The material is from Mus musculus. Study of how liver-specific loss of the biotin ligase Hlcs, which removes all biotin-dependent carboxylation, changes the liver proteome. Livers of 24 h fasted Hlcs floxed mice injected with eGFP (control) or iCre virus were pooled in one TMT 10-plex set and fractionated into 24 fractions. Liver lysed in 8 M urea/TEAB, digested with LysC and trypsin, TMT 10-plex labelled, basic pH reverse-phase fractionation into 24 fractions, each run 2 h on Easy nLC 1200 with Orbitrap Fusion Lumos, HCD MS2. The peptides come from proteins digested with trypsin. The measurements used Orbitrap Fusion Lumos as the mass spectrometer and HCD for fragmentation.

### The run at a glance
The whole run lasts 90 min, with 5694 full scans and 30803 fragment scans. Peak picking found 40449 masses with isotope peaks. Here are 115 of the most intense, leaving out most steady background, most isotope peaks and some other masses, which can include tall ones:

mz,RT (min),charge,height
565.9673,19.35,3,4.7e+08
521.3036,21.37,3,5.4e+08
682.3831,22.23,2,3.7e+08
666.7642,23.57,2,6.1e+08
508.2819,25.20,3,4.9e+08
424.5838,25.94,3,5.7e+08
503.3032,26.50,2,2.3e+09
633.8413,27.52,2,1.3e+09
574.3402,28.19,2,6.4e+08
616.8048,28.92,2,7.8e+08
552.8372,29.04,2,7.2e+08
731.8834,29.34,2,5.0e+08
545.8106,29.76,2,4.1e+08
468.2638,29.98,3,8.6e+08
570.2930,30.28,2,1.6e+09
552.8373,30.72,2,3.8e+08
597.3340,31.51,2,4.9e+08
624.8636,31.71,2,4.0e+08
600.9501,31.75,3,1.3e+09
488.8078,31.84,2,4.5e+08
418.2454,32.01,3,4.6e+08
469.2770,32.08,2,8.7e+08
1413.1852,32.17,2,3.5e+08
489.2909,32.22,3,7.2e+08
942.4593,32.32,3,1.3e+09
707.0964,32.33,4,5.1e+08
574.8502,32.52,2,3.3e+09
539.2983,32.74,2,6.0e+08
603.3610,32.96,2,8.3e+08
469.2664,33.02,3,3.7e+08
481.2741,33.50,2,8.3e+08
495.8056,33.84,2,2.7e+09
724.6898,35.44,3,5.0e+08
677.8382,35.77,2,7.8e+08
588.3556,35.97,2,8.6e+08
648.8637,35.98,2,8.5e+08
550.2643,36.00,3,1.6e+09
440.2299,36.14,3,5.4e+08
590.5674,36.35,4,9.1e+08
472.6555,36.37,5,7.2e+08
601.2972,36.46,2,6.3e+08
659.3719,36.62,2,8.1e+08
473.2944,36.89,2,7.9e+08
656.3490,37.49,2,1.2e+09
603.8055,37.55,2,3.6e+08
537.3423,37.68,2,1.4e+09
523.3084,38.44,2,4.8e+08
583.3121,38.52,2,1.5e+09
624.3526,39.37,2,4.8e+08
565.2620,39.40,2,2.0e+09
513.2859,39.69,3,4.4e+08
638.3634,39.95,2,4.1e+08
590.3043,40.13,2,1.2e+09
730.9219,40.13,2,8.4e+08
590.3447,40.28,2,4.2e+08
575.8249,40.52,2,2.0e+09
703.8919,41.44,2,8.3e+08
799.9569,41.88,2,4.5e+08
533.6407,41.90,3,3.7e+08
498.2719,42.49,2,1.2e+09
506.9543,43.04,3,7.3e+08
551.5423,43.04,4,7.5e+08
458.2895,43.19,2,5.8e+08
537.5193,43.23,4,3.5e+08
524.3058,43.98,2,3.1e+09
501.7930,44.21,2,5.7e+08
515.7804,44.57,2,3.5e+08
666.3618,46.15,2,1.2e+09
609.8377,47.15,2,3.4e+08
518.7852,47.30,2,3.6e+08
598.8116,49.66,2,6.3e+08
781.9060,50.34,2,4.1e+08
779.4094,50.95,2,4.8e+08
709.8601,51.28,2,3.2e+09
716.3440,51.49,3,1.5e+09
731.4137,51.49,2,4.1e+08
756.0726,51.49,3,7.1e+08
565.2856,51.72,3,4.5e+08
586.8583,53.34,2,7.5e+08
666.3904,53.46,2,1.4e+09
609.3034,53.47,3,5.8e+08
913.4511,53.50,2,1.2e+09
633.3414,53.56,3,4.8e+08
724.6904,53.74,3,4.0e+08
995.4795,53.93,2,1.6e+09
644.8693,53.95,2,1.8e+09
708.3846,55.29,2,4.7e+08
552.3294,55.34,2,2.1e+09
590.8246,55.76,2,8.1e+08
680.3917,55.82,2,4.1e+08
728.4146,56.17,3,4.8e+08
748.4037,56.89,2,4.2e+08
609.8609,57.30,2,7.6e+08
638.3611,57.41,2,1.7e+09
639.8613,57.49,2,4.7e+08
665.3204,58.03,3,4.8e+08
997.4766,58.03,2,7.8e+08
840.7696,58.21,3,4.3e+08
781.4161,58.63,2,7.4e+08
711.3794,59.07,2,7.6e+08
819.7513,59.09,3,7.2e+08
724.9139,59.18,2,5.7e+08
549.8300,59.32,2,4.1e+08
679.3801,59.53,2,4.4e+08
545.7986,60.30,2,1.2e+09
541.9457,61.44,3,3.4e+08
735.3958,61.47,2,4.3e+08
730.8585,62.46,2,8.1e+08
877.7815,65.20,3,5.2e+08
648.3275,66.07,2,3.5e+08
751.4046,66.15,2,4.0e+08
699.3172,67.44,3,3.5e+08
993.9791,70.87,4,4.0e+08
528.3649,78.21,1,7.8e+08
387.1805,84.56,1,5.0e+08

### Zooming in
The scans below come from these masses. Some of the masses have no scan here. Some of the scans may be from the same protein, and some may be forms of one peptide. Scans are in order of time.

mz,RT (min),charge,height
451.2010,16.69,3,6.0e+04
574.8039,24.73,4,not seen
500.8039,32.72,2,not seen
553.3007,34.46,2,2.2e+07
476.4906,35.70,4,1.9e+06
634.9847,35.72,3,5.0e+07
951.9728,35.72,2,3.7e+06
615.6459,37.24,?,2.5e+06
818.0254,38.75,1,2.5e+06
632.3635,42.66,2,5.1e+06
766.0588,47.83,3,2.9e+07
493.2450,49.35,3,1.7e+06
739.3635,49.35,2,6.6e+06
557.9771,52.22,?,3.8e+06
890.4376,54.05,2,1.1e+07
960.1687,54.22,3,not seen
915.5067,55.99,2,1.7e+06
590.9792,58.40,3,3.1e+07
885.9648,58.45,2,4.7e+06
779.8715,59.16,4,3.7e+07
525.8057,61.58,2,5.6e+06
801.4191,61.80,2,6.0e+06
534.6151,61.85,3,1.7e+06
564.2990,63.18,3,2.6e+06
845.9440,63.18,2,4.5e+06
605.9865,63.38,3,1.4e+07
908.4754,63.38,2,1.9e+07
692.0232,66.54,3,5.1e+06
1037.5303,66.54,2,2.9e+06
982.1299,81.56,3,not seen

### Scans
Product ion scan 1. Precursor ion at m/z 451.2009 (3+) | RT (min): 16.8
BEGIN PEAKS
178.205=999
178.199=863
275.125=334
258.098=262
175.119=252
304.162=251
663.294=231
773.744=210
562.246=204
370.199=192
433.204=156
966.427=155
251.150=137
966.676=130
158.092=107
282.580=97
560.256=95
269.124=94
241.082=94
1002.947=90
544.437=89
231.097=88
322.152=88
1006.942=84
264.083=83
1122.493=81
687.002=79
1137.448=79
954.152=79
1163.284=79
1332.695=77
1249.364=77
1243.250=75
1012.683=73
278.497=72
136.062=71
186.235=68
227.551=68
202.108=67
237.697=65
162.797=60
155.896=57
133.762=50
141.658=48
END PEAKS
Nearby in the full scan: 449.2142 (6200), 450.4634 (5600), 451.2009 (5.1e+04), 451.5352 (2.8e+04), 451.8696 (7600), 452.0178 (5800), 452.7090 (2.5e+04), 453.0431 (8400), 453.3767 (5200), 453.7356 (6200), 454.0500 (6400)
Candidate: unassigned

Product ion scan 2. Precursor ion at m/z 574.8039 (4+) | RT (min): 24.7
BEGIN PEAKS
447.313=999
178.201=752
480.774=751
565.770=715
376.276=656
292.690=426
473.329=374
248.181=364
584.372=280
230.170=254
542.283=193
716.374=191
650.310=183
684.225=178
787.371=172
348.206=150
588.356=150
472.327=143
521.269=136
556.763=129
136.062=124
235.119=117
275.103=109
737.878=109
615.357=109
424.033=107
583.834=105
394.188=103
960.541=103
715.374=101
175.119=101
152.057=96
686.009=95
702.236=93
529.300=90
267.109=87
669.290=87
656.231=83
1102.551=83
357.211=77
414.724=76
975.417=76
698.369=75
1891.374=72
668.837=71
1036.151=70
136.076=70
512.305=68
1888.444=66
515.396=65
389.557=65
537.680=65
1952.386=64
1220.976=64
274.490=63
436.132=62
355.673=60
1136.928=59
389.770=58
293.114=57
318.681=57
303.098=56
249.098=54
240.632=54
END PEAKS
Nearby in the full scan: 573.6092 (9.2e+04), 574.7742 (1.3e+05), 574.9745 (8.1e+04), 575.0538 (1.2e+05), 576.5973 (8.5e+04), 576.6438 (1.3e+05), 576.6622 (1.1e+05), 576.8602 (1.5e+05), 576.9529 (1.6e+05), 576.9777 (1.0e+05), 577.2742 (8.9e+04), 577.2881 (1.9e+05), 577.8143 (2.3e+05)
Candidate: (+229.16)-K(+229.16)EEDPHTTLHETASSR (confidence 90%)
Protein: Phospholipid phosphatase 1 (Plpp1, Q61469)
Fragment matches:
mz,ion
175.12,y1
230.17,intact tag
394.19,y7^2+
480.77,b4^2+
521.27,y5
529.30,b5^2+
650.31,y6
668.84,y12^2+
787.37,y7
960.54,b4
1102.55,y10

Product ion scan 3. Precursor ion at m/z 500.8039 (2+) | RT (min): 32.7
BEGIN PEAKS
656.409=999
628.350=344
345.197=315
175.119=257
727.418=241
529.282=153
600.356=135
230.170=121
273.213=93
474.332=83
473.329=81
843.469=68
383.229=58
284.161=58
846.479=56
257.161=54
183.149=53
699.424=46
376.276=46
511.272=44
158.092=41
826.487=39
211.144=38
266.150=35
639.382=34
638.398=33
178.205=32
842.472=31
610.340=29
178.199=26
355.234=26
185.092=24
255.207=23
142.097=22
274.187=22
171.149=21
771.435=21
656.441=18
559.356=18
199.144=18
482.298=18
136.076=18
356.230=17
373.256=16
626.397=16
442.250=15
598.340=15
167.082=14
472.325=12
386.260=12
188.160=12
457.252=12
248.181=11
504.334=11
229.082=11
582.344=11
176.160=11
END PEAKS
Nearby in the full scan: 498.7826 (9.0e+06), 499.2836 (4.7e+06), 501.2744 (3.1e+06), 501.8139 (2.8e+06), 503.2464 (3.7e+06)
Candidate: (+229.16)-DPSVVVR (confidence 99%)
Protein: Importin subunit beta-1 (Kpnb1, P70168)
Fragment matches:
mz,ion
158.09,y1-NH3
167.08,internal-PS-H2O
171.15,internal-VV-CO
175.12,y1
185.09,internal-PS
199.14,internal-VV
230.17,intact tag
257.16,y2-NH3
266.15,internal-PSV-H2O
274.19,y2
284.16,internal-PSV
345.20,b1
356.23,y3-NH3
373.26,y3
383.23,internal-PSVV
442.25,b2
472.33,y4
482.30,internal-PSVVV
511.27,b3-H2O
529.28,b3
559.36,y5
600.36,a4
610.34,b4-H2O
628.35,b4
638.40,y6-H2O
639.38,y6-NH3
656.41,y6
699.42,a5
727.42,b5
826.49,b6

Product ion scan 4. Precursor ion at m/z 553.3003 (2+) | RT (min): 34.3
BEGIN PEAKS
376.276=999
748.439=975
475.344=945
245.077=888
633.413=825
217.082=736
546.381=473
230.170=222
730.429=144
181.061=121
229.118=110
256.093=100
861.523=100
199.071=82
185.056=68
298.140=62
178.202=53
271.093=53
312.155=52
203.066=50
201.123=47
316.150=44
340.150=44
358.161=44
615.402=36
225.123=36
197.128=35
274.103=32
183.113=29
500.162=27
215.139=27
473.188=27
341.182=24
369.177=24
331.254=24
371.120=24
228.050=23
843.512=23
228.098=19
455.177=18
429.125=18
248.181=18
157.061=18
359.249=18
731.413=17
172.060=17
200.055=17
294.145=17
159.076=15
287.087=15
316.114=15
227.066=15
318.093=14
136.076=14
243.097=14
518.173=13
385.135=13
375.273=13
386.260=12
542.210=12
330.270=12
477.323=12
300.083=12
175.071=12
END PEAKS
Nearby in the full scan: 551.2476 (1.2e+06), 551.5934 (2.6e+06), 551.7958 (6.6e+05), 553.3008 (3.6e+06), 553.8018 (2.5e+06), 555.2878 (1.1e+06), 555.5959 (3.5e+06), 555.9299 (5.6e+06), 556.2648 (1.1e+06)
Candidate: DEIDSAVK(+229.16) (confidence 99%)
Protein: Tryptophan--tRNA ligase, cytoplasmic (Wars1, P32921)
Fragment matches:
mz,ion
159.08,internal-SA
175.07,internal-DS-CO
185.06,internal-DS-H2O
201.12,internal-ID-CO
203.07,internal-DS
217.08,a2
227.07,b2-H2O
229.12,internal-ID
230.17,intact tag
245.08,b2
256.09,internal-DSA-H2O
274.10,internal-DSA
298.14,internal-IDS-H2O
316.15,internal-IDS
340.15,b3-H2O
358.16,b3
359.25,y1-NH3
376.28,y1
455.18,b4-H2O
473.19,b4
475.34,y2
542.21,b5-H2O
546.38,y3
615.40,y4-H2O
633.41,y4
730.43,y5-H2O
731.41,y5-NH3
748.44,y5
843.51,y6-H2O
861.52,y6

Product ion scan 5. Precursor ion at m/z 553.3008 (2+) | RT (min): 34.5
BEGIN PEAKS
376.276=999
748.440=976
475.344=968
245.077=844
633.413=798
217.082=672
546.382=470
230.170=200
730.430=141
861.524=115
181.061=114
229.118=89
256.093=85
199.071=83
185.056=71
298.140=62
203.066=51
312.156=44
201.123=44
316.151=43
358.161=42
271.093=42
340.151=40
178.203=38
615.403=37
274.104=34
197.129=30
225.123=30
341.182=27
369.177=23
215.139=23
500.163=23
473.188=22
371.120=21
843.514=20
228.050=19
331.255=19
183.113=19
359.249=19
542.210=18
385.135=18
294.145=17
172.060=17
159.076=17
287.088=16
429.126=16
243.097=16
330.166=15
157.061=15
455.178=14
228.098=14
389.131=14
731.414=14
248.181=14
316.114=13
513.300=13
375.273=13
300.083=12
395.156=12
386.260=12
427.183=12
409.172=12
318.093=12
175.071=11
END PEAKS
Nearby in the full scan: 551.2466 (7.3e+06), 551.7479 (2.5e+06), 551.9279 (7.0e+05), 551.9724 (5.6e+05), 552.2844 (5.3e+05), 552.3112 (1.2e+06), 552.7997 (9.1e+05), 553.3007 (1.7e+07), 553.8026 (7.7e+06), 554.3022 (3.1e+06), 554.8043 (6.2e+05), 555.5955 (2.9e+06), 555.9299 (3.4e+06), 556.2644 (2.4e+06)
The same precursor as scan 4 and at about the same time. Shared peaks include scan 4's b3, b4, y1, y2, y3, y4, y5 and y6.
Candidate: DEIDSAVK(+229.16) (confidence 99%)
Protein: Tryptophan--tRNA ligase, cytoplasmic (Wars1, P32921)
Fragment matches:
mz,ion
159.08,internal-SA
175.07,internal-DS-CO
185.06,internal-DS-H2O
201.12,internal-ID-CO
203.07,internal-DS
217.08,a2
229.12,internal-ID
230.17,intact tag
245.08,b2
256.09,internal-DSA-H2O
274.10,internal-DSA
298.14,internal-IDS-H2O
316.15,internal-IDS
330.17,a3
340.15,b3-H2O
358.16,b3
359.25,y1-NH3
376.28,y1
455.18,b4-H2O
473.19,b4
475.34,y2
542.21,b5-H2O
546.38,y3
615.40,y4-H2O
633.41,y4
730.43,y5-H2O
731.41,y5-NH3
748.44,y5
843.51,y6-H2O
861.52,y6

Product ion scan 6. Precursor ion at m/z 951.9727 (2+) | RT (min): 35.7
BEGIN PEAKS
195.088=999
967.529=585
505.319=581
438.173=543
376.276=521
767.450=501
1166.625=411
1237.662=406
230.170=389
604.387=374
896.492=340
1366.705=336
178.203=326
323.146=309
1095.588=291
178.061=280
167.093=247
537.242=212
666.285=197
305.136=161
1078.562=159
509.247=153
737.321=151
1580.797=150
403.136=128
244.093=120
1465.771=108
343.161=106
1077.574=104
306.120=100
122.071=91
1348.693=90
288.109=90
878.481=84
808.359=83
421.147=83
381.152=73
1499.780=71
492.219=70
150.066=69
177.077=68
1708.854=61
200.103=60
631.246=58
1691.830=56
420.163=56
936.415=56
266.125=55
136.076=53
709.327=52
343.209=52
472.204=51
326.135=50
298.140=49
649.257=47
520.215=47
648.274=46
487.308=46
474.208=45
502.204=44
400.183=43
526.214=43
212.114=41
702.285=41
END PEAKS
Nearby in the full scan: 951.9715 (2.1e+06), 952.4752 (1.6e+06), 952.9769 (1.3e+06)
Candidate: GHQDVEAAQAEYVEK(+229.16) (confidence 99%)
Protein: Propionyl-CoA carboxylase beta chain, mitochondrial (Pccb, Q99MN9)
Fragment matches:
mz,ion
136.08,Imm-Y
167.09,a2
177.08,b2-H2O
195.09,b2
200.10,internal-AQ
230.17,intact tag
244.09,internal-QD
266.13,internal-HQ
305.14,b3-H2O
306.12,b3-NH3
323.15,b3
343.16,internal-QDV
376.28,y1
381.15,internal-HQD
400.18,internal-EAAQ
420.16,b4-H2O
421.15,b4-NH3
438.17,b4
472.20,internal-QDVE
487.31,y2-H2O
505.32,y2
509.25,a5
520.22,b5-NH3
537.24,b5
604.39,y3
648.27,b6-H2O
649.26,b6-NH3
666.29,b6
709.33,a7
737.32,b7
767.45,y4
808.36,b8
878.48,y5-H2O
896.49,y5
936.42,b9
967.53,y6
1077.57,y7-H2O
1078.56,y7-NH3
1095.59,y7
1166.63,y8
1237.66,y9
1348.69,y10-H2O
1366.71,y10
1465.77,y11
1580.80,y12
1691.83,y13-NH3
1708.85,y13

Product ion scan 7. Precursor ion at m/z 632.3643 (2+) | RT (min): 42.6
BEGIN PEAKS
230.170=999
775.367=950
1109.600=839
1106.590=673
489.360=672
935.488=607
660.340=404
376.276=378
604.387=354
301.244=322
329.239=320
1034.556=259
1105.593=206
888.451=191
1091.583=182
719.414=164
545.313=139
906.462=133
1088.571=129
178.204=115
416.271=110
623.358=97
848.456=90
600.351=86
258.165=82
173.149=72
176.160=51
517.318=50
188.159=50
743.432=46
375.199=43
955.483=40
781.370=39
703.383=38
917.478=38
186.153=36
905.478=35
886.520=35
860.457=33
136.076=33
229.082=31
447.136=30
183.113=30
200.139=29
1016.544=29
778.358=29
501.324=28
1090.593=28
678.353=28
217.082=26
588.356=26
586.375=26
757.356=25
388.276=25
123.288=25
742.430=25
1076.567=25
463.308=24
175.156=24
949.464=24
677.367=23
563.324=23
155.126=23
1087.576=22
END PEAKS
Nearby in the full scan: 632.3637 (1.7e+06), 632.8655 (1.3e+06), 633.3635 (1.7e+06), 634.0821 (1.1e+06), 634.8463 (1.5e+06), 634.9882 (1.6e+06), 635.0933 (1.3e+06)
Candidate: (+229.16)-VSEDDLK(+229.16) (confidence 99%)
Protein: Myosin light chain kinase, smooth muscle (Mylk, Q6PDN3) (or a close relative)
Fragment matches:
mz,ion
217.08,internal-SE
230.17,intact tag
301.24,a1
329.24,b1
376.28,y1
388.28,a2
416.27,b2
447.14,internal-SEDD
489.36,y2
517.32,a3
545.31,b3
586.38,y3-H2O
604.39,y3
623.36,precursor-H2O^2+
660.34,b4
719.41,y4
757.36,b5-H2O
775.37,b5
848.46,y5
860.46,a6
888.45,b6
917.48,y6-H2O
935.49,y6

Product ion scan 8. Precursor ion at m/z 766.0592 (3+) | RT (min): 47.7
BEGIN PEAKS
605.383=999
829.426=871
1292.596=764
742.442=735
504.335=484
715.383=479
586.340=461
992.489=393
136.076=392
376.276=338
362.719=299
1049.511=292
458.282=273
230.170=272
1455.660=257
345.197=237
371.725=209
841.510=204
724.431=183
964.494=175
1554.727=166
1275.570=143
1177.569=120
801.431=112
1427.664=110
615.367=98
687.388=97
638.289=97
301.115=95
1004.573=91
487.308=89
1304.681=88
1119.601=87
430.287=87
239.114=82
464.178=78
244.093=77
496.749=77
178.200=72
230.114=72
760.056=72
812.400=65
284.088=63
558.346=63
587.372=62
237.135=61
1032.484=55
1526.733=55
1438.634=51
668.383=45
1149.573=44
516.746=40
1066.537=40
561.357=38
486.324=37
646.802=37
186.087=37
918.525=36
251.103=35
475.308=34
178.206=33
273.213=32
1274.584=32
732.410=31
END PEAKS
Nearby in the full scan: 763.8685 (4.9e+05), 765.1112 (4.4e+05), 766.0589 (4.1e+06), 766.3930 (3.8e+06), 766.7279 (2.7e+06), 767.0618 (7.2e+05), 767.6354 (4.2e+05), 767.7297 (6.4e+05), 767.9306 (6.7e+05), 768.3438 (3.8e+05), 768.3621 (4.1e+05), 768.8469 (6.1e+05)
Candidate: (+229.16)-DIQENYGQDYVHTQK(+229.16) (confidence 99%)
Protein: Estradiol 17-beta-dehydrogenase 2 (Hsd17b2, P51658)
Fragment matches:
mz,ion
136.08,Imm-Y
186.09,internal-GQ
230.11,internal-TQ
230.17,intact tag
237.14,internal-VH
239.11,internal-HT
244.09,internal-EN
301.12,internal-GQD
345.20,b1
362.72,y4-H2O^2+
371.73,y4^2+
376.28,y1
430.29,a2
458.28,b2
464.18,internal-ENYG
486.32,y2-H2O
487.31,y2-NH3
504.34,y2
558.35,a3
586.34,b3
587.37,y3-H2O
605.38,y3
687.39,a4
715.38,b4
724.43,y4-H2O
742.44,y4
760.06,precursor-H2O^3+
801.43,a5
812.40,b5-NH3
829.43,b5
841.51,y5
964.49,a6
992.49,b6
1004.57,y6
1032.48,b7-NH3
1049.51,b7
1119.60,y7
1149.57,a8
1177.57,b8
1274.58,b9-H2O
1275.57,b9-NH3
1292.60,b9
1304.68,y9
1427.66,a10
1438.63,b10-NH3
1455.66,b10
1526.73,a11
1554.73,b11

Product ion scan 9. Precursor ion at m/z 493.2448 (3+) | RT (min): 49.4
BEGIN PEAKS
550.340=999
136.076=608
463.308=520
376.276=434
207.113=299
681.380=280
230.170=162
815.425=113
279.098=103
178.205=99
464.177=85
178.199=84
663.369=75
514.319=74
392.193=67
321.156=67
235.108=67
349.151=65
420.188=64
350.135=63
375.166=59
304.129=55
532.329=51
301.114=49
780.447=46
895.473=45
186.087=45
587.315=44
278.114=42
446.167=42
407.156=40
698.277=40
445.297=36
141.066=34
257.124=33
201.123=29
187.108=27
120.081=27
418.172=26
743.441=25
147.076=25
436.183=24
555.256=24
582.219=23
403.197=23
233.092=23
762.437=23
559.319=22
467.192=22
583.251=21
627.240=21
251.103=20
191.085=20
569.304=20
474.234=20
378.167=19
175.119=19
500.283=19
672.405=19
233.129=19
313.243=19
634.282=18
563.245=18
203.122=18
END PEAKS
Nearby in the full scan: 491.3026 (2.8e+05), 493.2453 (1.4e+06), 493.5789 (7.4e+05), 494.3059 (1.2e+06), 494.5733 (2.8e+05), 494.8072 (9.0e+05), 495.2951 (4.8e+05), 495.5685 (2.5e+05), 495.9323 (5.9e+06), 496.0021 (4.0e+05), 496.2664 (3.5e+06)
Candidate: AYGGAYDVMSSK(+229.16) (confidence 99%)
Protein: Propionyl-CoA carboxylase beta chain, mitochondrial (Pccb, Q99MN9)
Fragment matches:
mz,ion
136.08,Imm-Y
186.09,internal-GGA
207.11,a2
230.17,intact tag
235.11,b2
251.10,internal-YD-CO
278.11,internal-YGG
279.10,internal-YD
321.16,a4
349.15,b4
350.14,internal-AYD
376.28,y1
378.17,internal-YDV
392.19,a5
407.16,internal-GAYD
420.19,b5
445.30,y2-H2O
463.31,y2
532.33,y3-H2O
550.34,y3
555.26,a6
583.25,b6
663.37,y4-H2O
681.38,y4
698.28,b7
762.44,y5-H2O
780.45,y5
895.47,y6

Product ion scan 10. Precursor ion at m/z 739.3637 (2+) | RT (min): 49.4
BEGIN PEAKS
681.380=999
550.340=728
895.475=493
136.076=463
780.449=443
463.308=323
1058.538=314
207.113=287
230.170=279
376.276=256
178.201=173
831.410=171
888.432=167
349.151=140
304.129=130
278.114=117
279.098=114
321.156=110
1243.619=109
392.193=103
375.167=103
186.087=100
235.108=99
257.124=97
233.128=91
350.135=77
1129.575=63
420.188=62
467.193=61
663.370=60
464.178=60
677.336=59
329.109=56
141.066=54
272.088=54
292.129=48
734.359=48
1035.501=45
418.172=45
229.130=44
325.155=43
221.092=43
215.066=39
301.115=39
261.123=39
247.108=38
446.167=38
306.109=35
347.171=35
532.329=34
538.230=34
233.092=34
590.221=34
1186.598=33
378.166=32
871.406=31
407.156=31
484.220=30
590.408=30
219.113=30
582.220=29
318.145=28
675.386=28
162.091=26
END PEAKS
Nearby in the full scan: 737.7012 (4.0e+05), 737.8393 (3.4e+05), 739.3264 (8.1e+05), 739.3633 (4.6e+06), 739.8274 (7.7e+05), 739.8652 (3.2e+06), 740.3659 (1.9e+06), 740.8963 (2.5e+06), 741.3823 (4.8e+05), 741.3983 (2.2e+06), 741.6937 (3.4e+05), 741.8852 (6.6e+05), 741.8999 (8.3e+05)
The same neutral mass as scan 9, in a different charge state and at about the same time. Shared peaks include scan 9's b4, b5, y1, y2, y3, y4, y5 and y6.
Candidate: AYGGAYDVMSSK(+229.16) (confidence 99%)
Protein: Propionyl-CoA carboxylase beta chain, mitochondrial (Pccb, Q99MN9)
Fragment matches:
mz,ion
136.08,Imm-Y
186.09,internal-GGA
207.11,a2
221.09,internal-YG
230.17,intact tag
235.11,b2
278.11,internal-YGG
279.10,internal-YD
292.13,b3
321.16,a4
349.15,b4
350.14,internal-AYD
376.28,y1
378.17,internal-YDV
392.19,a5
407.16,internal-GAYD
420.19,b5
463.31,y2
532.33,y3-H2O
550.34,y3
663.37,y4-H2O
681.38,y4
780.45,y5
895.48,y6
1058.54,y7
1129.58,y8
1186.60,y9
1243.62,y10

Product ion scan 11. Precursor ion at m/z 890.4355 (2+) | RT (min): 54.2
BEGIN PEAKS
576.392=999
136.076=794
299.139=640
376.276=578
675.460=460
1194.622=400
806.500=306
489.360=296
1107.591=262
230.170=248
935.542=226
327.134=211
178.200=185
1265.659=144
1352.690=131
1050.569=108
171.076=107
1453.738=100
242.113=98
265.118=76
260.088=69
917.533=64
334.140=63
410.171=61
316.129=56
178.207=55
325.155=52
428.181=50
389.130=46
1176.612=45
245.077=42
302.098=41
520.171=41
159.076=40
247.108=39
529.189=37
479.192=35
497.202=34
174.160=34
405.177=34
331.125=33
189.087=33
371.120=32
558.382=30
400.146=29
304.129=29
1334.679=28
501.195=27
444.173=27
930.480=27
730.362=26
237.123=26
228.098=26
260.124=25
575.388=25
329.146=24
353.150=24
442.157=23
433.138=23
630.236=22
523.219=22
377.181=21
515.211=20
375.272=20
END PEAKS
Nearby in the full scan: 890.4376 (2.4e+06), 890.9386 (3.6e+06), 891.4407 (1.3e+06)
Candidate: YYTSASGDEMVSLK(+229.16) (confidence 99%)
Protein: Heat shock protein HSP 90-alpha (Hsp90aa1, P07901)
Fragment matches:
mz,ion
136.08,Imm-Y
159.08,internal-SA
171.08,internal-TS-H2O
189.09,internal-TS
230.17,intact tag
237.12,internal-YT-CO
242.11,internal-TSA-H2O
245.08,internal-DE
247.11,internal-YT-H2O
260.09,internal-SGD
260.12,internal-TSA
265.12,internal-YT
299.14,a2
302.10,internal-GDE
327.13,b2
331.13,internal-ASGD
376.28,y1
389.13,internal-SGDE
410.17,b3-H2O
428.18,b3
433.14,internal-GDEM
489.36,y2
497.20,b4-H2O
515.21,b4
558.38,y3-H2O
576.39,y3
675.46,y4
806.50,y5
917.53,y6-H2O
935.54,y6
1050.57,y7
1107.59,y8
1176.61,y9-H2O
1194.62,y9
1265.66,y10
1334.68,y11-H2O
1352.69,y11
1453.74,y12

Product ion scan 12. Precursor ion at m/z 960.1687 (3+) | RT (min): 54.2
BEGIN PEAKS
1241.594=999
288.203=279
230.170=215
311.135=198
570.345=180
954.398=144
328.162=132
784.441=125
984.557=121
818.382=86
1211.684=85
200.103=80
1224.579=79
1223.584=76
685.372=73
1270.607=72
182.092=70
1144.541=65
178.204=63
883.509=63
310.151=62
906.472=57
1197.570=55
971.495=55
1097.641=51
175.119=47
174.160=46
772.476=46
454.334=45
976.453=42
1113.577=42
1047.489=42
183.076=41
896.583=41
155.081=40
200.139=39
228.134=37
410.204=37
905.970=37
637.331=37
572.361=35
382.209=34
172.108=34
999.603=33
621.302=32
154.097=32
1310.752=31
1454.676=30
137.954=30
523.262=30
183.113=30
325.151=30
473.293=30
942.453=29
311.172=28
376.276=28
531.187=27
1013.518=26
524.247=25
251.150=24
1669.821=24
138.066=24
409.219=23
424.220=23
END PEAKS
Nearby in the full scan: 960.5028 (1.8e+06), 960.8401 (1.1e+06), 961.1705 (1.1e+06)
Candidate: QAQVNLTVVDK(+229.16)PDPPAGTPC(+57.02)ASDIR (confidence 90%)
Protein: Myosin light chain kinase, smooth muscle (Mylk, Q6PDN3)
Fragment matches:
mz,ion
172.11,a2
175.12,y1
182.09,b2-H2O
183.08,b2-NH3
200.10,b2
200.14,internal-QV-CO
228.13,internal-QV
230.17,intact tag
288.20,y2
310.15,b3-H2O
311.14,b3-NH3
328.16,b3
409.22,b4-H2O
410.20,b4-NH3
424.22,internal-PPAGT
473.29,internal-DK(+229.16)
523.26,b5-H2O
524.25,y10^2+
531.19,internal-PC(+57.02)ASD
570.35,internal-DK(+229.16)P
572.36,internal-VDK(+229.16)
621.30,y12^2+
637.33,b6-NH3
685.37,internal-DK(+229.16)PD
818.38,y7
905.97,y15^2+
906.47,y15^2+ iso1
976.45,y9
1047.49,y10
1144.54,y11
1223.58,y12-H2O
1224.58,y12-NH3
1241.59,y12

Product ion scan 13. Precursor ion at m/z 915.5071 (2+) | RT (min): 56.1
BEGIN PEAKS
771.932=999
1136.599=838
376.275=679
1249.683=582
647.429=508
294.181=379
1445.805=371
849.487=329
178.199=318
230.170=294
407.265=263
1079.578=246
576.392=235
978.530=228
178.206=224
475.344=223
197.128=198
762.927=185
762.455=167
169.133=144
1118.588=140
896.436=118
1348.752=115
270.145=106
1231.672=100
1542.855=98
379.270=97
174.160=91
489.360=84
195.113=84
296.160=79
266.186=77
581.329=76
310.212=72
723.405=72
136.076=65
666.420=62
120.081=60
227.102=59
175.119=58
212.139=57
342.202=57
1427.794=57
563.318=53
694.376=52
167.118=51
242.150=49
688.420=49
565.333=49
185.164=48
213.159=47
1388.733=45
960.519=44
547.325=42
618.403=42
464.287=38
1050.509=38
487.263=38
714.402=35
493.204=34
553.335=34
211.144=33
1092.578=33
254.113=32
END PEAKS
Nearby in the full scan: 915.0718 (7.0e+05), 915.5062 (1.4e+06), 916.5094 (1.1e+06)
Candidate: SSLPPVLGTESDATVK(+229.16) (confidence 99%)
Protein: Myosin light chain kinase, smooth muscle (Mylk, Q6PDN3)
Fragment matches:
mz,ion
167.12,internal-PP-CO
169.13,internal-PV-CO
185.16,internal-VL-CO
195.11,internal-PP
197.13,internal-PV
211.14,internal-LP
213.16,internal-VL
230.17,intact tag
270.15,b3-H2O
294.18,internal-PPV
310.21,internal-PVL
376.28,y1
407.27,internal-LPPV
464.29,internal-PPVLG
475.34,y2
553.34,a6
563.32,b6-H2O
565.33,internal-PPVLGT
576.39,y3
581.33,b6
647.43,y4
714.40,y12-H2O^2+
723.41,y12^2+
762.46,y5
762.93,y13-H2O^2+
771.93,y13^2+
849.49,y6
960.52,y7-H2O
978.53,y7
1079.58,y8
1118.59,y9-H2O
1136.60,y9
1231.67,y10-H2O
1249.68,y10
1348.75,y11
1427.79,y12-H2O
1445.81,y12
1542.86,y13

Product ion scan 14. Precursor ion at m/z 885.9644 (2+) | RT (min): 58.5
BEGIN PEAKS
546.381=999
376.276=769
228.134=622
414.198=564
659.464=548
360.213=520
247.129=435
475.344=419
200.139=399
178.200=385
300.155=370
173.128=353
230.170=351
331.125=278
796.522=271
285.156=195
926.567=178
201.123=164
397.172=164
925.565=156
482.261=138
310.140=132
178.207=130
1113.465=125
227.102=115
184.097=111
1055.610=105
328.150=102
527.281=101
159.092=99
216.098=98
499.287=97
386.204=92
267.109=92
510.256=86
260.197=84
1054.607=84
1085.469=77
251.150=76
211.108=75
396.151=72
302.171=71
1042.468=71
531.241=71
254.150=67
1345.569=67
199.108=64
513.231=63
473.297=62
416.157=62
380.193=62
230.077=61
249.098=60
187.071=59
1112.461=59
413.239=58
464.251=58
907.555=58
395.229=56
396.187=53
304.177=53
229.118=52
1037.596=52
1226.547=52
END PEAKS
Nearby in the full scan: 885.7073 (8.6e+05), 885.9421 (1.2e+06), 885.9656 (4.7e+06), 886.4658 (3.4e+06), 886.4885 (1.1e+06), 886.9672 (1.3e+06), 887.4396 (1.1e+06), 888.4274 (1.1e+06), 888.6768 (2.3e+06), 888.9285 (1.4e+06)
Candidate: SLTNDWEEHLAVK(+229.16) (confidence 99%)
Protein: Heat shock protein HSP 90-alpha (Hsp90aa1, P07901)
Fragment matches:
mz,ion
159.09,Imm-W
173.13,a2
201.12,b2
230.17,intact tag
302.17,b3
331.13,internal-TND
376.28,y1
380.19,internal-EHL
396.15,internal-EEH
416.16,internal-NDW
475.34,y2
513.23,b5-H2O
531.24,b5
546.38,y3
659.46,y4
796.52,y5
907.56,y6-H2O
925.57,y6
926.57,y6 iso1
1054.61,y7
1055.61,y7 iso1
1112.46,b9

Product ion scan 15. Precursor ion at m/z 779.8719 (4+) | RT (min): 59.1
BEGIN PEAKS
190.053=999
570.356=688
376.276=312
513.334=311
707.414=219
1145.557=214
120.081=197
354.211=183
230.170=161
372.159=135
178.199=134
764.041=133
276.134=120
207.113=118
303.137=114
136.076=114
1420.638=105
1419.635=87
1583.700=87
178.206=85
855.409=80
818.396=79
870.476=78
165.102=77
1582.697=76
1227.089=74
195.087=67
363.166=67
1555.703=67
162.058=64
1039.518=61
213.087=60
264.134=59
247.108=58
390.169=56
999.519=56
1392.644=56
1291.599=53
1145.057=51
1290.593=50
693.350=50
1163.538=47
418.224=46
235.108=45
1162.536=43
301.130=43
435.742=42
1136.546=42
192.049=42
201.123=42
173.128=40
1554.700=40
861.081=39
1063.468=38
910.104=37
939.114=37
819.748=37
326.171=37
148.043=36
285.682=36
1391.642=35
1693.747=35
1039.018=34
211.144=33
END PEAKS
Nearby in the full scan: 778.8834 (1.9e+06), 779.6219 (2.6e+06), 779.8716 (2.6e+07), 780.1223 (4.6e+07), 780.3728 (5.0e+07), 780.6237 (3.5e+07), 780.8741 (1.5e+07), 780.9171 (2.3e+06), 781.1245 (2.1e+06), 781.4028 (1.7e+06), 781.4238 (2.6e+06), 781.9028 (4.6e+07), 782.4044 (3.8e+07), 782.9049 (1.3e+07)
Candidate: (+42.01)-M(+15.99)LSFQYPDVYRDETSVQEYHGHK(+229.16) (confidence 99%)
Protein: Prolyl endopeptidase (Prep, Q9QUR6)
Fragment matches:
mz,ion
120.08,Imm-F
136.08,Imm-Y
162.06,a1
173.13,internal-LS-CO
190.05,b1
195.09,internal-HG
201.12,internal-LS
207.11,internal-SF-CO
213.09,internal-PD
230.17,intact tag
235.11,internal-SF
276.13,internal-FQ
285.68,y3^2+
301.13,internal-YH
303.14,b2
326.17,b3-CH4SO
354.21,y4^2+
363.17,internal-SFQ
372.16,b3-H2O
376.28,y1
390.17,b3
435.74,y5^2+
513.33,y2
570.36,y3
707.41,y4
870.48,y5
999.52,y6
1039.02,y15^2+
1039.52,y15^2+ iso1
1136.55,y17-NH3^2+
1145.06,y17^2+

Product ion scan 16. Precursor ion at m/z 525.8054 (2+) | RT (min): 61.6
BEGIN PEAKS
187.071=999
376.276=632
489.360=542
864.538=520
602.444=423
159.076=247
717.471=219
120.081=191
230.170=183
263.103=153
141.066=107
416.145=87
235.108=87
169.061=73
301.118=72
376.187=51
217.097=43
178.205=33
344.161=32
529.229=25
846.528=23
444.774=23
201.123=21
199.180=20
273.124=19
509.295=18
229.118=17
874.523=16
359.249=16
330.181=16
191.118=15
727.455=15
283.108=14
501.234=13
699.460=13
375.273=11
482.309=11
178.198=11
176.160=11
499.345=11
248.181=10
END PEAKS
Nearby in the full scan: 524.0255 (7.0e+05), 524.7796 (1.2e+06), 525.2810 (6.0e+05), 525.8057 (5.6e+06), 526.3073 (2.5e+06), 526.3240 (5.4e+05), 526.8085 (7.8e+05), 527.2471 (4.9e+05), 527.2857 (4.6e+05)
Candidate: (+42.01)-SGDFLIK(+229.16) (confidence 35%); alternatively (+42.01)-SGDFILK(+229.16) (confidence 35%); alternatively (+42.01)-SGFDLIK(+229.16) (confidence 25%)
Protein: Mas-related G-protein coupled receptor member B2 (Mrgprb2, Q3KNA1) (or a close relative), if the peptide is right
Fragment matches (top candidate):
mz,ion
120.08,Imm-F
159.08,a2
169.06,b2-H2O
187.07,b2
230.17,intact tag
235.11,internal-DF-CO
263.10,internal-DF
359.25,y1-NH3
376.19,internal-DFL
376.28,y1
489.36,y2
602.44,y3
846.53,y5-H2O
864.54,y5

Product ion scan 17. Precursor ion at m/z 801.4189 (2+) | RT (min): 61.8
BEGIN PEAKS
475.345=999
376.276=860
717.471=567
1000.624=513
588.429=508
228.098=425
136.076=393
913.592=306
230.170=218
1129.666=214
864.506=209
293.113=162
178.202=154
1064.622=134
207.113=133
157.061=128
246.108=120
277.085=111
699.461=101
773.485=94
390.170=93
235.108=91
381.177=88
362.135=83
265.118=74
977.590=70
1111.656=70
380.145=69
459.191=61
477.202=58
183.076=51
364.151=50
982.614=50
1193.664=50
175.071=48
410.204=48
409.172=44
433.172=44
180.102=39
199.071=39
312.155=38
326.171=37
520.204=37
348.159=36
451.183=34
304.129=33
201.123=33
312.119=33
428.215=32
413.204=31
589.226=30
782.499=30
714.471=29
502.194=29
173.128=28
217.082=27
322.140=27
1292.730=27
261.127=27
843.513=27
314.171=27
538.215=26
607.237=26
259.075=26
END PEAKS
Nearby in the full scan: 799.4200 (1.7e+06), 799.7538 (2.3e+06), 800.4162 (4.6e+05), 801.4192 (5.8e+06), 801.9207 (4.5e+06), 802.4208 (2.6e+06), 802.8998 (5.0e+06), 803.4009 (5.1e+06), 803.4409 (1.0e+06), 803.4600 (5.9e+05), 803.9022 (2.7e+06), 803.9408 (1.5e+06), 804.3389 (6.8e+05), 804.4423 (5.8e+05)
Candidate: SSAYESLM(+15.99)EIVK(+229.16) (confidence 99%)
Protein: Importin subunit beta-1 (Kpnb1, P70168)
Fragment matches:
mz,ion
136.08,Imm-Y
157.06,b2-H2O
173.13,internal-SL-CO
175.07,b2
199.07,internal-ES-H2O
201.12,internal-SL
207.11,internal-AY-CO
217.08,internal-ES
228.10,b3-H2O
230.17,intact tag
235.11,internal-AY
246.11,b3
259.08,internal-M(+15.99)E-H2O
261.13,internal-LM(+15.99)
265.12,internal-YE-CO
277.09,internal-M(+15.99)E
293.11,internal-YE
304.13,internal-SAY-H2O
322.14,internal-SAY
348.16,internal-SLM(+15.99)
362.14,internal-YES-H2O
364.15,internal-AYE
376.28,y1
380.15,internal-YES
381.18,a4
390.17,internal-LM(+15.99)E
409.17,b4
451.18,internal-SAYE
475.35,y2
477.20,internal-ESLM(+15.99)
520.20,b5-H2O
538.22,b5
588.43,y3
607.24,b6-H2O
699.46,y4-H2O
717.47,y4
864.51,y5
913.59,y6-CH4SO
977.59,y6
1000.62,y7-CH4SO
1064.62,y7
1129.67,y8-CH4SO
1193.66,y8
1292.73,y9-CH4SO

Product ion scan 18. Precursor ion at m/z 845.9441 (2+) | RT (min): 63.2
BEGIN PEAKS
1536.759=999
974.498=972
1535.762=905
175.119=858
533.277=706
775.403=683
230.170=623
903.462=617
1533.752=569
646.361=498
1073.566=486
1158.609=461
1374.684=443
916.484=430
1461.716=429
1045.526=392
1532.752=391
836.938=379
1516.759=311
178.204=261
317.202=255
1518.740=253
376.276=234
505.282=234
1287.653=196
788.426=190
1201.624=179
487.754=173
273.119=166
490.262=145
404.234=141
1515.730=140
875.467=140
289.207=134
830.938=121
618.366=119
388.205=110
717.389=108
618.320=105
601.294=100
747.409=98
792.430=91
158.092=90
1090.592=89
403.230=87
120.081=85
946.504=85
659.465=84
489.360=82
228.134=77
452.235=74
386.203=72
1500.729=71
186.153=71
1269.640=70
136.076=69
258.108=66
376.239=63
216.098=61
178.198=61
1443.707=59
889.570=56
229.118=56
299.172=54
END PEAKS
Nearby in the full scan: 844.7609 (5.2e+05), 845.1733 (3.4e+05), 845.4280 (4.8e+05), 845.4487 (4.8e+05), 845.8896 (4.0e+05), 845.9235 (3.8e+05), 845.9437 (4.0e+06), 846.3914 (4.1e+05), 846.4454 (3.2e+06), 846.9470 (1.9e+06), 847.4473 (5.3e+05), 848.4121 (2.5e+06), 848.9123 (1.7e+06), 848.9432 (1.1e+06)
Candidate: (+229.16)-SSEIEQAVQSLDR (confidence 99%)
Protein: Actin-related protein 2/3 complex subunit 5-like protein (Arpc5l, Q9D898)
Fragment matches:
mz,ion
158.09,y1-NH3
175.12,y1
216.10,internal-QS
228.13,internal-VQ
229.12,internal-LD
230.17,intact tag
258.11,internal-EQ
273.12,y2-NH3
289.21,a1
299.17,internal-QAV
317.20,b1
376.24,a2
386.20,y3-NH3
403.23,y3
404.23,b2
490.26,y4
505.28,a3
533.28,b3
601.29,y5-NH3
618.32,y5
618.37,a4
646.36,b4
717.39,y6
747.41,a5
775.40,b5
788.43,y7
836.94,precursor-H2O^2+
875.47,a6
903.46,b6
916.48,y8
946.50,a7
974.50,b7
1045.53,y9
1073.57,b8
1158.61,y10
1201.62,b9
1269.64,y11-H2O
1287.65,y11
1374.68,y12
1516.76,b12

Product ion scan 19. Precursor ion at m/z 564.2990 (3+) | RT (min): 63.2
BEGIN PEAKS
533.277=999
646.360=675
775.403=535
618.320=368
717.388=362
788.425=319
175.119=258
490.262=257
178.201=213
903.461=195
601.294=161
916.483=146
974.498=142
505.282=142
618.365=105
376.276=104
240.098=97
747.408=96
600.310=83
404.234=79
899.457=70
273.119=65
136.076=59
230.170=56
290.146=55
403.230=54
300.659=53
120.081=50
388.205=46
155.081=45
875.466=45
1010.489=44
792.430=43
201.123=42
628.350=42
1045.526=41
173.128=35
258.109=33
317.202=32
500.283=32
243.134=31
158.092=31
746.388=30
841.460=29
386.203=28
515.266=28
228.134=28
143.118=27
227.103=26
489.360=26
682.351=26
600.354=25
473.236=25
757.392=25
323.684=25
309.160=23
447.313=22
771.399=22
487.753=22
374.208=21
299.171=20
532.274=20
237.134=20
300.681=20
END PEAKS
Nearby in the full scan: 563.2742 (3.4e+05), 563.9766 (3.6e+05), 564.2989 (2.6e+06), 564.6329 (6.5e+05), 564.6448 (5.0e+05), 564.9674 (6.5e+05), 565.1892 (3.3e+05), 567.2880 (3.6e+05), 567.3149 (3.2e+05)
The same neutral mass as scan 18, in a different charge state and at about the same time. Shared peaks include that scan's y1, y3, y4, y5, y6, y7, y8 and y9.
Candidate: (+229.16)-SSEIEQAVQSLDR (confidence 99%)
Protein: Actin-related protein 2/3 complex subunit 5-like protein (Arpc5l, Q9D898)
Fragment matches:
mz,ion
158.09,y1-NH3
173.13,internal-SL-CO
175.12,y1
201.12,internal-SL
228.13,internal-VQ
230.17,intact tag
240.10,internal-EQ-H2O
243.13,internal-EI
258.11,internal-EQ
273.12,y2-NH3
290.15,y2
299.17,internal-QAV
300.66,y5-H2O^2+
317.20,b1
386.20,y3-NH3
403.23,y3
404.23,b2
473.24,y4-NH3
490.26,y4
505.28,a3
515.27,b3-H2O
533.28,b3
600.31,y5-H2O
601.29,y5-NH3
618.32,y5
618.37,a4
628.35,b4-H2O
646.36,b4
717.39,y6
747.41,a5
757.39,b5-H2O
771.40,y7-NH3
775.40,b5
788.43,y7
875.47,a6
899.46,y8-NH3
903.46,b6
916.48,y8
974.50,b7
1045.53,y9

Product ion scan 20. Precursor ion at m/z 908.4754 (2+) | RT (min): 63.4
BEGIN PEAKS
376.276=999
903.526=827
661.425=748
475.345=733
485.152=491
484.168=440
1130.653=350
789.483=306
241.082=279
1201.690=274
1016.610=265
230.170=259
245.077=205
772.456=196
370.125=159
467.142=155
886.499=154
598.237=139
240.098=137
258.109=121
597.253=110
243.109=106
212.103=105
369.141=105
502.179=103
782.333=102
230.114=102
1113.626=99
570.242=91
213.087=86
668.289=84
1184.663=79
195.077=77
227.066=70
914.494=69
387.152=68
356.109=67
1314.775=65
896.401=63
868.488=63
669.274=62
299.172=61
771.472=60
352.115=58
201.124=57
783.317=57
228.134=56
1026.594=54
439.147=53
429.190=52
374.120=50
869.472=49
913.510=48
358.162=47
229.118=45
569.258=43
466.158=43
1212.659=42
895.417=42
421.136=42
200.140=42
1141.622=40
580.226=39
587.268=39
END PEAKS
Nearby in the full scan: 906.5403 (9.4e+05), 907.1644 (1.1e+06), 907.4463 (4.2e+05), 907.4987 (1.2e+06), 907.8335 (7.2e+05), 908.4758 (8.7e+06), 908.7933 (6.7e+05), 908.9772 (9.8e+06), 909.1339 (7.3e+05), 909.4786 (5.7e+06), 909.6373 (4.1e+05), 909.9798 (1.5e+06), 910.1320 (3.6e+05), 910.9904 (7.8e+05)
Candidate: QEEDLANINQWVK(+229.16) (confidence 99%)
Protein: Alpha-2-antiplasmin (Serpinf2, Q61247)
Fragment matches:
mz,ion
200.14,internal-NI-CO
201.12,internal-DL-CO
227.07,internal-ED-H2O
228.13,internal-NI
229.12,internal-DL
230.11,a2
230.17,intact tag
240.10,b2-H2O
241.08,b2-NH3
243.11,internal-NQ
245.08,internal-ED
258.11,b2
299.17,internal-LAN
356.11,internal-EED-H2O
358.16,internal-EDL
369.14,b3-H2O
370.13,b3-NH3
374.12,internal-EED
376.28,y1
387.15,b3
429.19,internal-NQW
475.35,y2
484.17,b4-H2O
485.15,b4-NH3
502.18,b4
597.25,b5-H2O
598.24,b5-NH3
661.43,y3
668.29,b6-H2O
669.27,b6-NH3
771.47,y4-H2O
772.46,y4-NH3
782.33,b7-H2O
783.32,b7-NH3
789.48,y4
886.50,y5-NH3
895.42,b8-H2O
896.40,b8-NH3
903.53,y5
1016.61,y6
1113.63,y7-NH3
1130.65,y7
1184.66,y8-NH3
1201.69,y8
1314.78,y9

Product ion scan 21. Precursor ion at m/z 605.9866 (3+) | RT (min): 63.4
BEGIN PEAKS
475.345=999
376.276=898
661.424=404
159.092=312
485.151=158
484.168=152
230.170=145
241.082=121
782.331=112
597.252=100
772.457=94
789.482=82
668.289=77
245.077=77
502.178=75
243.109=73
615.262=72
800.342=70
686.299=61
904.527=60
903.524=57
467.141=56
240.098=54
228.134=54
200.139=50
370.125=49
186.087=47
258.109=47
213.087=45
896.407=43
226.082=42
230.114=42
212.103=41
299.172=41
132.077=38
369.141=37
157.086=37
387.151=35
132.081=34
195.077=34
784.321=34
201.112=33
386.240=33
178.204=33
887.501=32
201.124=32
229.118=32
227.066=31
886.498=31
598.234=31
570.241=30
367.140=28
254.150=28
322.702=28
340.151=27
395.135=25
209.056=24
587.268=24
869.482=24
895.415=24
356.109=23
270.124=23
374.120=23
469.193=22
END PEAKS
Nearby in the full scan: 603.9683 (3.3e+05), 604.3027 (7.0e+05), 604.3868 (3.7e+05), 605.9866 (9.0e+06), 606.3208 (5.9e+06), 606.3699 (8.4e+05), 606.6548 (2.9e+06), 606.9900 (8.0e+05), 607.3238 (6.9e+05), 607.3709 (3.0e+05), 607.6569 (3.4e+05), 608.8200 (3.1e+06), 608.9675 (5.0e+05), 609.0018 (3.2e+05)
Same neutral mass as scan 20, in a different charge state and at about the same time. The peaks in common include scan 20's b2, b3, b4, y1, y2, y3, y4 and y5.
Candidate: QEEDLANINQWVK(+229.16) (confidence 99%)
Protein: Alpha-2-antiplasmin (Serpinf2, Q61247)
Fragment matches:
mz,ion
159.09,Imm-W
186.09,internal-AN
200.14,internal-NI-CO
201.12,internal-DL-CO
227.07,internal-ED-H2O
228.13,internal-NI
229.12,internal-DL
230.11,a2
230.17,intact tag
240.10,b2-H2O
241.08,b2-NH3
243.11,internal-NQ
245.08,internal-ED
258.11,b2
299.17,internal-LAN
322.70,y3-NH3^2+
356.11,internal-EED-H2O
369.14,b3-H2O
370.13,b3-NH3
374.12,internal-EED
376.28,y1
387.15,b3
475.35,y2
484.17,b4-H2O
485.15,b4-NH3
502.18,b4
587.27,a5
597.25,b5-H2O
598.23,b5-NH3
615.26,b5
661.42,y3
668.29,b6-H2O
686.30,b6
772.46,y4-NH3
782.33,b7-H2O
789.48,y4
800.34,b7
886.50,y5-NH3
887.50,y5-NH3 iso1
895.42,b8-H2O
896.41,b8-NH3
903.52,y5
904.53,y5 iso1

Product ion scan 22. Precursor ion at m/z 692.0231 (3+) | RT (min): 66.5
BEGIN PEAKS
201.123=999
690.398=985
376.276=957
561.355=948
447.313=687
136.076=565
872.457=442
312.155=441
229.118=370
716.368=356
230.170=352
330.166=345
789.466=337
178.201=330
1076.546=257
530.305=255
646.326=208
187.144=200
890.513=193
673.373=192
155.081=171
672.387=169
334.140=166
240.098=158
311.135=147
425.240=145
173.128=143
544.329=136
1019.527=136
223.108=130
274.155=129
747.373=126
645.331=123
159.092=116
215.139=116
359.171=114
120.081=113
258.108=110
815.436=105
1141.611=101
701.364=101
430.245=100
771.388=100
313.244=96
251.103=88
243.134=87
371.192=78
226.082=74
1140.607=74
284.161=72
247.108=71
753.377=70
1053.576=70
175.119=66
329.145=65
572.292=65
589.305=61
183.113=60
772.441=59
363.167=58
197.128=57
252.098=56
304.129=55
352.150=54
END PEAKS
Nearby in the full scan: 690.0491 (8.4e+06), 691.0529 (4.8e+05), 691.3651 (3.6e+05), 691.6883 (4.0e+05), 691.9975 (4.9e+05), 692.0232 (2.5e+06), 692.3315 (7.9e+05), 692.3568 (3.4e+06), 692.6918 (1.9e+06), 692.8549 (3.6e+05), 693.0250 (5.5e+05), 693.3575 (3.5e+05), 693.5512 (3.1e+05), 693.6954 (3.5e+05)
Candidate: DLTLEQAYSYTVENAK(+229.16) (confidence 99%)
Protein: Tryptophan--tRNA ligase, cytoplasmic (Wars1, P32921)
Fragment matches:
mz,ion
136.08,Imm-Y
187.14,internal-LT-CO
197.13,internal-LT-H2O
201.12,a2
215.14,internal-LT
223.11,internal-YS-CO
229.12,b2
230.17,intact tag
240.10,internal-EQ-H2O
243.13,internal-LE
251.10,internal-YS
258.11,internal-EQ
311.14,internal-EQA-H2O
312.16,b3-H2O
329.15,internal-EQA
330.17,b3
334.14,internal-SYT-H2O
352.15,internal-SYT
363.17,internal-QAY
371.19,internal-LEQ
376.28,y1
425.24,b4-H2O
447.31,y2
544.33,y3-NH3
561.36,y3
572.29,b5
672.39,y4-H2O
673.37,y4-NH3
690.40,y4
753.38,b7-H2O
771.39,b7
772.44,y5-NH3
789.47,y5
890.51,y6
1053.58,y7
1140.61,y8
1141.61,y8 iso1

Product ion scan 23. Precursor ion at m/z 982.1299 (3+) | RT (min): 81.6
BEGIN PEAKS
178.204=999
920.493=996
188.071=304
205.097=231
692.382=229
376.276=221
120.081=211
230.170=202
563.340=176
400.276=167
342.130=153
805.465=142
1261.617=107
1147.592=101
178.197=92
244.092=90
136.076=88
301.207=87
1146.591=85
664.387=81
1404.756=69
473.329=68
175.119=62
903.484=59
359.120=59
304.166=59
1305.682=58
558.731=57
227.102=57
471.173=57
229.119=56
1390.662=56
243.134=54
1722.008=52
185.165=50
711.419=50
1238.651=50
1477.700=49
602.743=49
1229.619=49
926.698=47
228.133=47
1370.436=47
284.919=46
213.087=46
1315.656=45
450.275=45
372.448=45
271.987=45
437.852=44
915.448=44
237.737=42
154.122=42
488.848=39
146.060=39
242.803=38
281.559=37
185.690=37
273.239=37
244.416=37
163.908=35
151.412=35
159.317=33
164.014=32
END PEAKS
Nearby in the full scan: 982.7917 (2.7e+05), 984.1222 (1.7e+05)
Candidate: (+229.16)-AVYELDPEDESNNGFINEDFIVW (confidence 99%)
Protein: Cell cycle control protein 50A (Tmem30a, Q8VEK0)
Fragment matches:
mz,ion
120.08,Imm-F
136.08,Imm-Y
205.10,y1
230.17,intact tag
301.21,b1
304.17,y2
342.13,internal-DPE
359.12,internal-NED
400.28,b2
471.17,internal-PEDE
563.34,b3
664.39,a4
692.38,b4
805.47,b5
920.49,b6
1146.59,b8
1147.59,b8 iso1
1261.62,b9
1390.66,b10
1477.70,b11

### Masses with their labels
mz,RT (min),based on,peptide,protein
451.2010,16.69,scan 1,not assigned,-
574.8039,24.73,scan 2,(+229.16)-K(+229.16)EEDPHTTLHETASSR,Plpp1
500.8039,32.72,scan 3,(+229.16)-DPSVVVR,Kpnb1
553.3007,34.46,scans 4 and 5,DEIDSAVK(+229.16),Wars1
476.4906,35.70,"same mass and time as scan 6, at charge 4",GHQDVEAAQAEYVEK(+229.16),Pccb
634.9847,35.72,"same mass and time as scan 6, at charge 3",GHQDVEAAQAEYVEK(+229.16),Pccb
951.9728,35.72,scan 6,GHQDVEAAQAEYVEK(+229.16),Pccb
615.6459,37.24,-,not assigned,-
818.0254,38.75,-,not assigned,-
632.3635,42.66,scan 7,(+229.16)-VSEDDLK(+229.16),Mylk (or a close relative)
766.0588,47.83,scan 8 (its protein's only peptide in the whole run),(+229.16)-DIQENYGQDYVHTQK(+229.16),Hsd17b2 (rests on one peptide)
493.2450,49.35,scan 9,AYGGAYDVMSSK(+229.16),Pccb
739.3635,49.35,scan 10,AYGGAYDVMSSK(+229.16),Pccb
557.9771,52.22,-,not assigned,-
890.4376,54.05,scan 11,YYTSASGDEMVSLK(+229.16),Hsp90aa1
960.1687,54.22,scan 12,QAQVNLTVVDK(+229.16)PDPPAGTPC(+57.02)ASDIR,Mylk
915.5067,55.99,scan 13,SSLPPVLGTESDATVK(+229.16),Mylk
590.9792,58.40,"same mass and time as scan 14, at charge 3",SLTNDWEEHLAVK(+229.16),Hsp90aa1
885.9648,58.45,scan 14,SLTNDWEEHLAVK(+229.16),Hsp90aa1
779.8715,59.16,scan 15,(+42.01)-M(+15.99)LSFQYPDVYRDETSVQEYHGHK(+229.16),Prep
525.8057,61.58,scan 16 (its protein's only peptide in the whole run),(+42.01)-SGDFLIK(+229.16) (only a guess),"Mrgprb2 (or a close relative), if the peptide is right (rests on one peptide)"
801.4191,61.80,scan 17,SSAYESLM(+15.99)EIVK(+229.16),Kpnb1
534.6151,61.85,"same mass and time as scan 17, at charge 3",SSAYESLM(+15.99)EIVK(+229.16),Kpnb1
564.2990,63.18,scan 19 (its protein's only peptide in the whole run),(+229.16)-SSEIEQAVQSLDR,Arpc5l (rests on one peptide)
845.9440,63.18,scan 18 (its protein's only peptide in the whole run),(+229.16)-SSEIEQAVQSLDR,Arpc5l (rests on one peptide)
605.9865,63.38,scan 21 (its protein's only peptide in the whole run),QEEDLANINQWVK(+229.16),Serpinf2 (rests on one peptide)
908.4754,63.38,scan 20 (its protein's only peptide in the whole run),QEEDLANINQWVK(+229.16),Serpinf2 (rests on one peptide)
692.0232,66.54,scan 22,DLTLEQAYSYTVENAK(+229.16),Wars1
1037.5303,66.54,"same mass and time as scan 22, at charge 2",DLTLEQAYSYTVENAK(+229.16),Wars1
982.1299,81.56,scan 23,(+229.16)-AVYELDPEDESNNGFINEDFIVW,Tmem30a

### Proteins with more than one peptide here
- Scans 3 and 17: 2 peptides of Importin subunit beta-1 (Kpnb1, P70168). These scans cover residues 419-425 and 526-537 of its 876 residues.
- Scans 4, 5 and 22: 2 peptides of Tryptophan--tRNA ligase, cytoplasmic (Wars1, P32921). These scans cover residues 38-45 and 209-224 of its 481 residues.
- Scans 6, 9 and 10: 2 peptides of Propionyl-CoA carboxylase beta chain, mitochondrial (Pccb, Q99MN9). These scans cover residues 436-447 and 477-491 of its 541 residues.
- Scans 7, 12 and 13: 3 peptides of Myosin light chain kinase, smooth muscle (Mylk, Q6PDN3). These scans cover residues 898-904, 1230-1245 and 1342-1366 of its 1941 residues. 1 of the peptides could also come from a close relative.
- Scans 11 and 14: 2 peptides of Heat shock protein HSP 90-alpha (Hsp90aa1, P07901). These scans cover residues 316-328 and 466-479 of its 733 residues.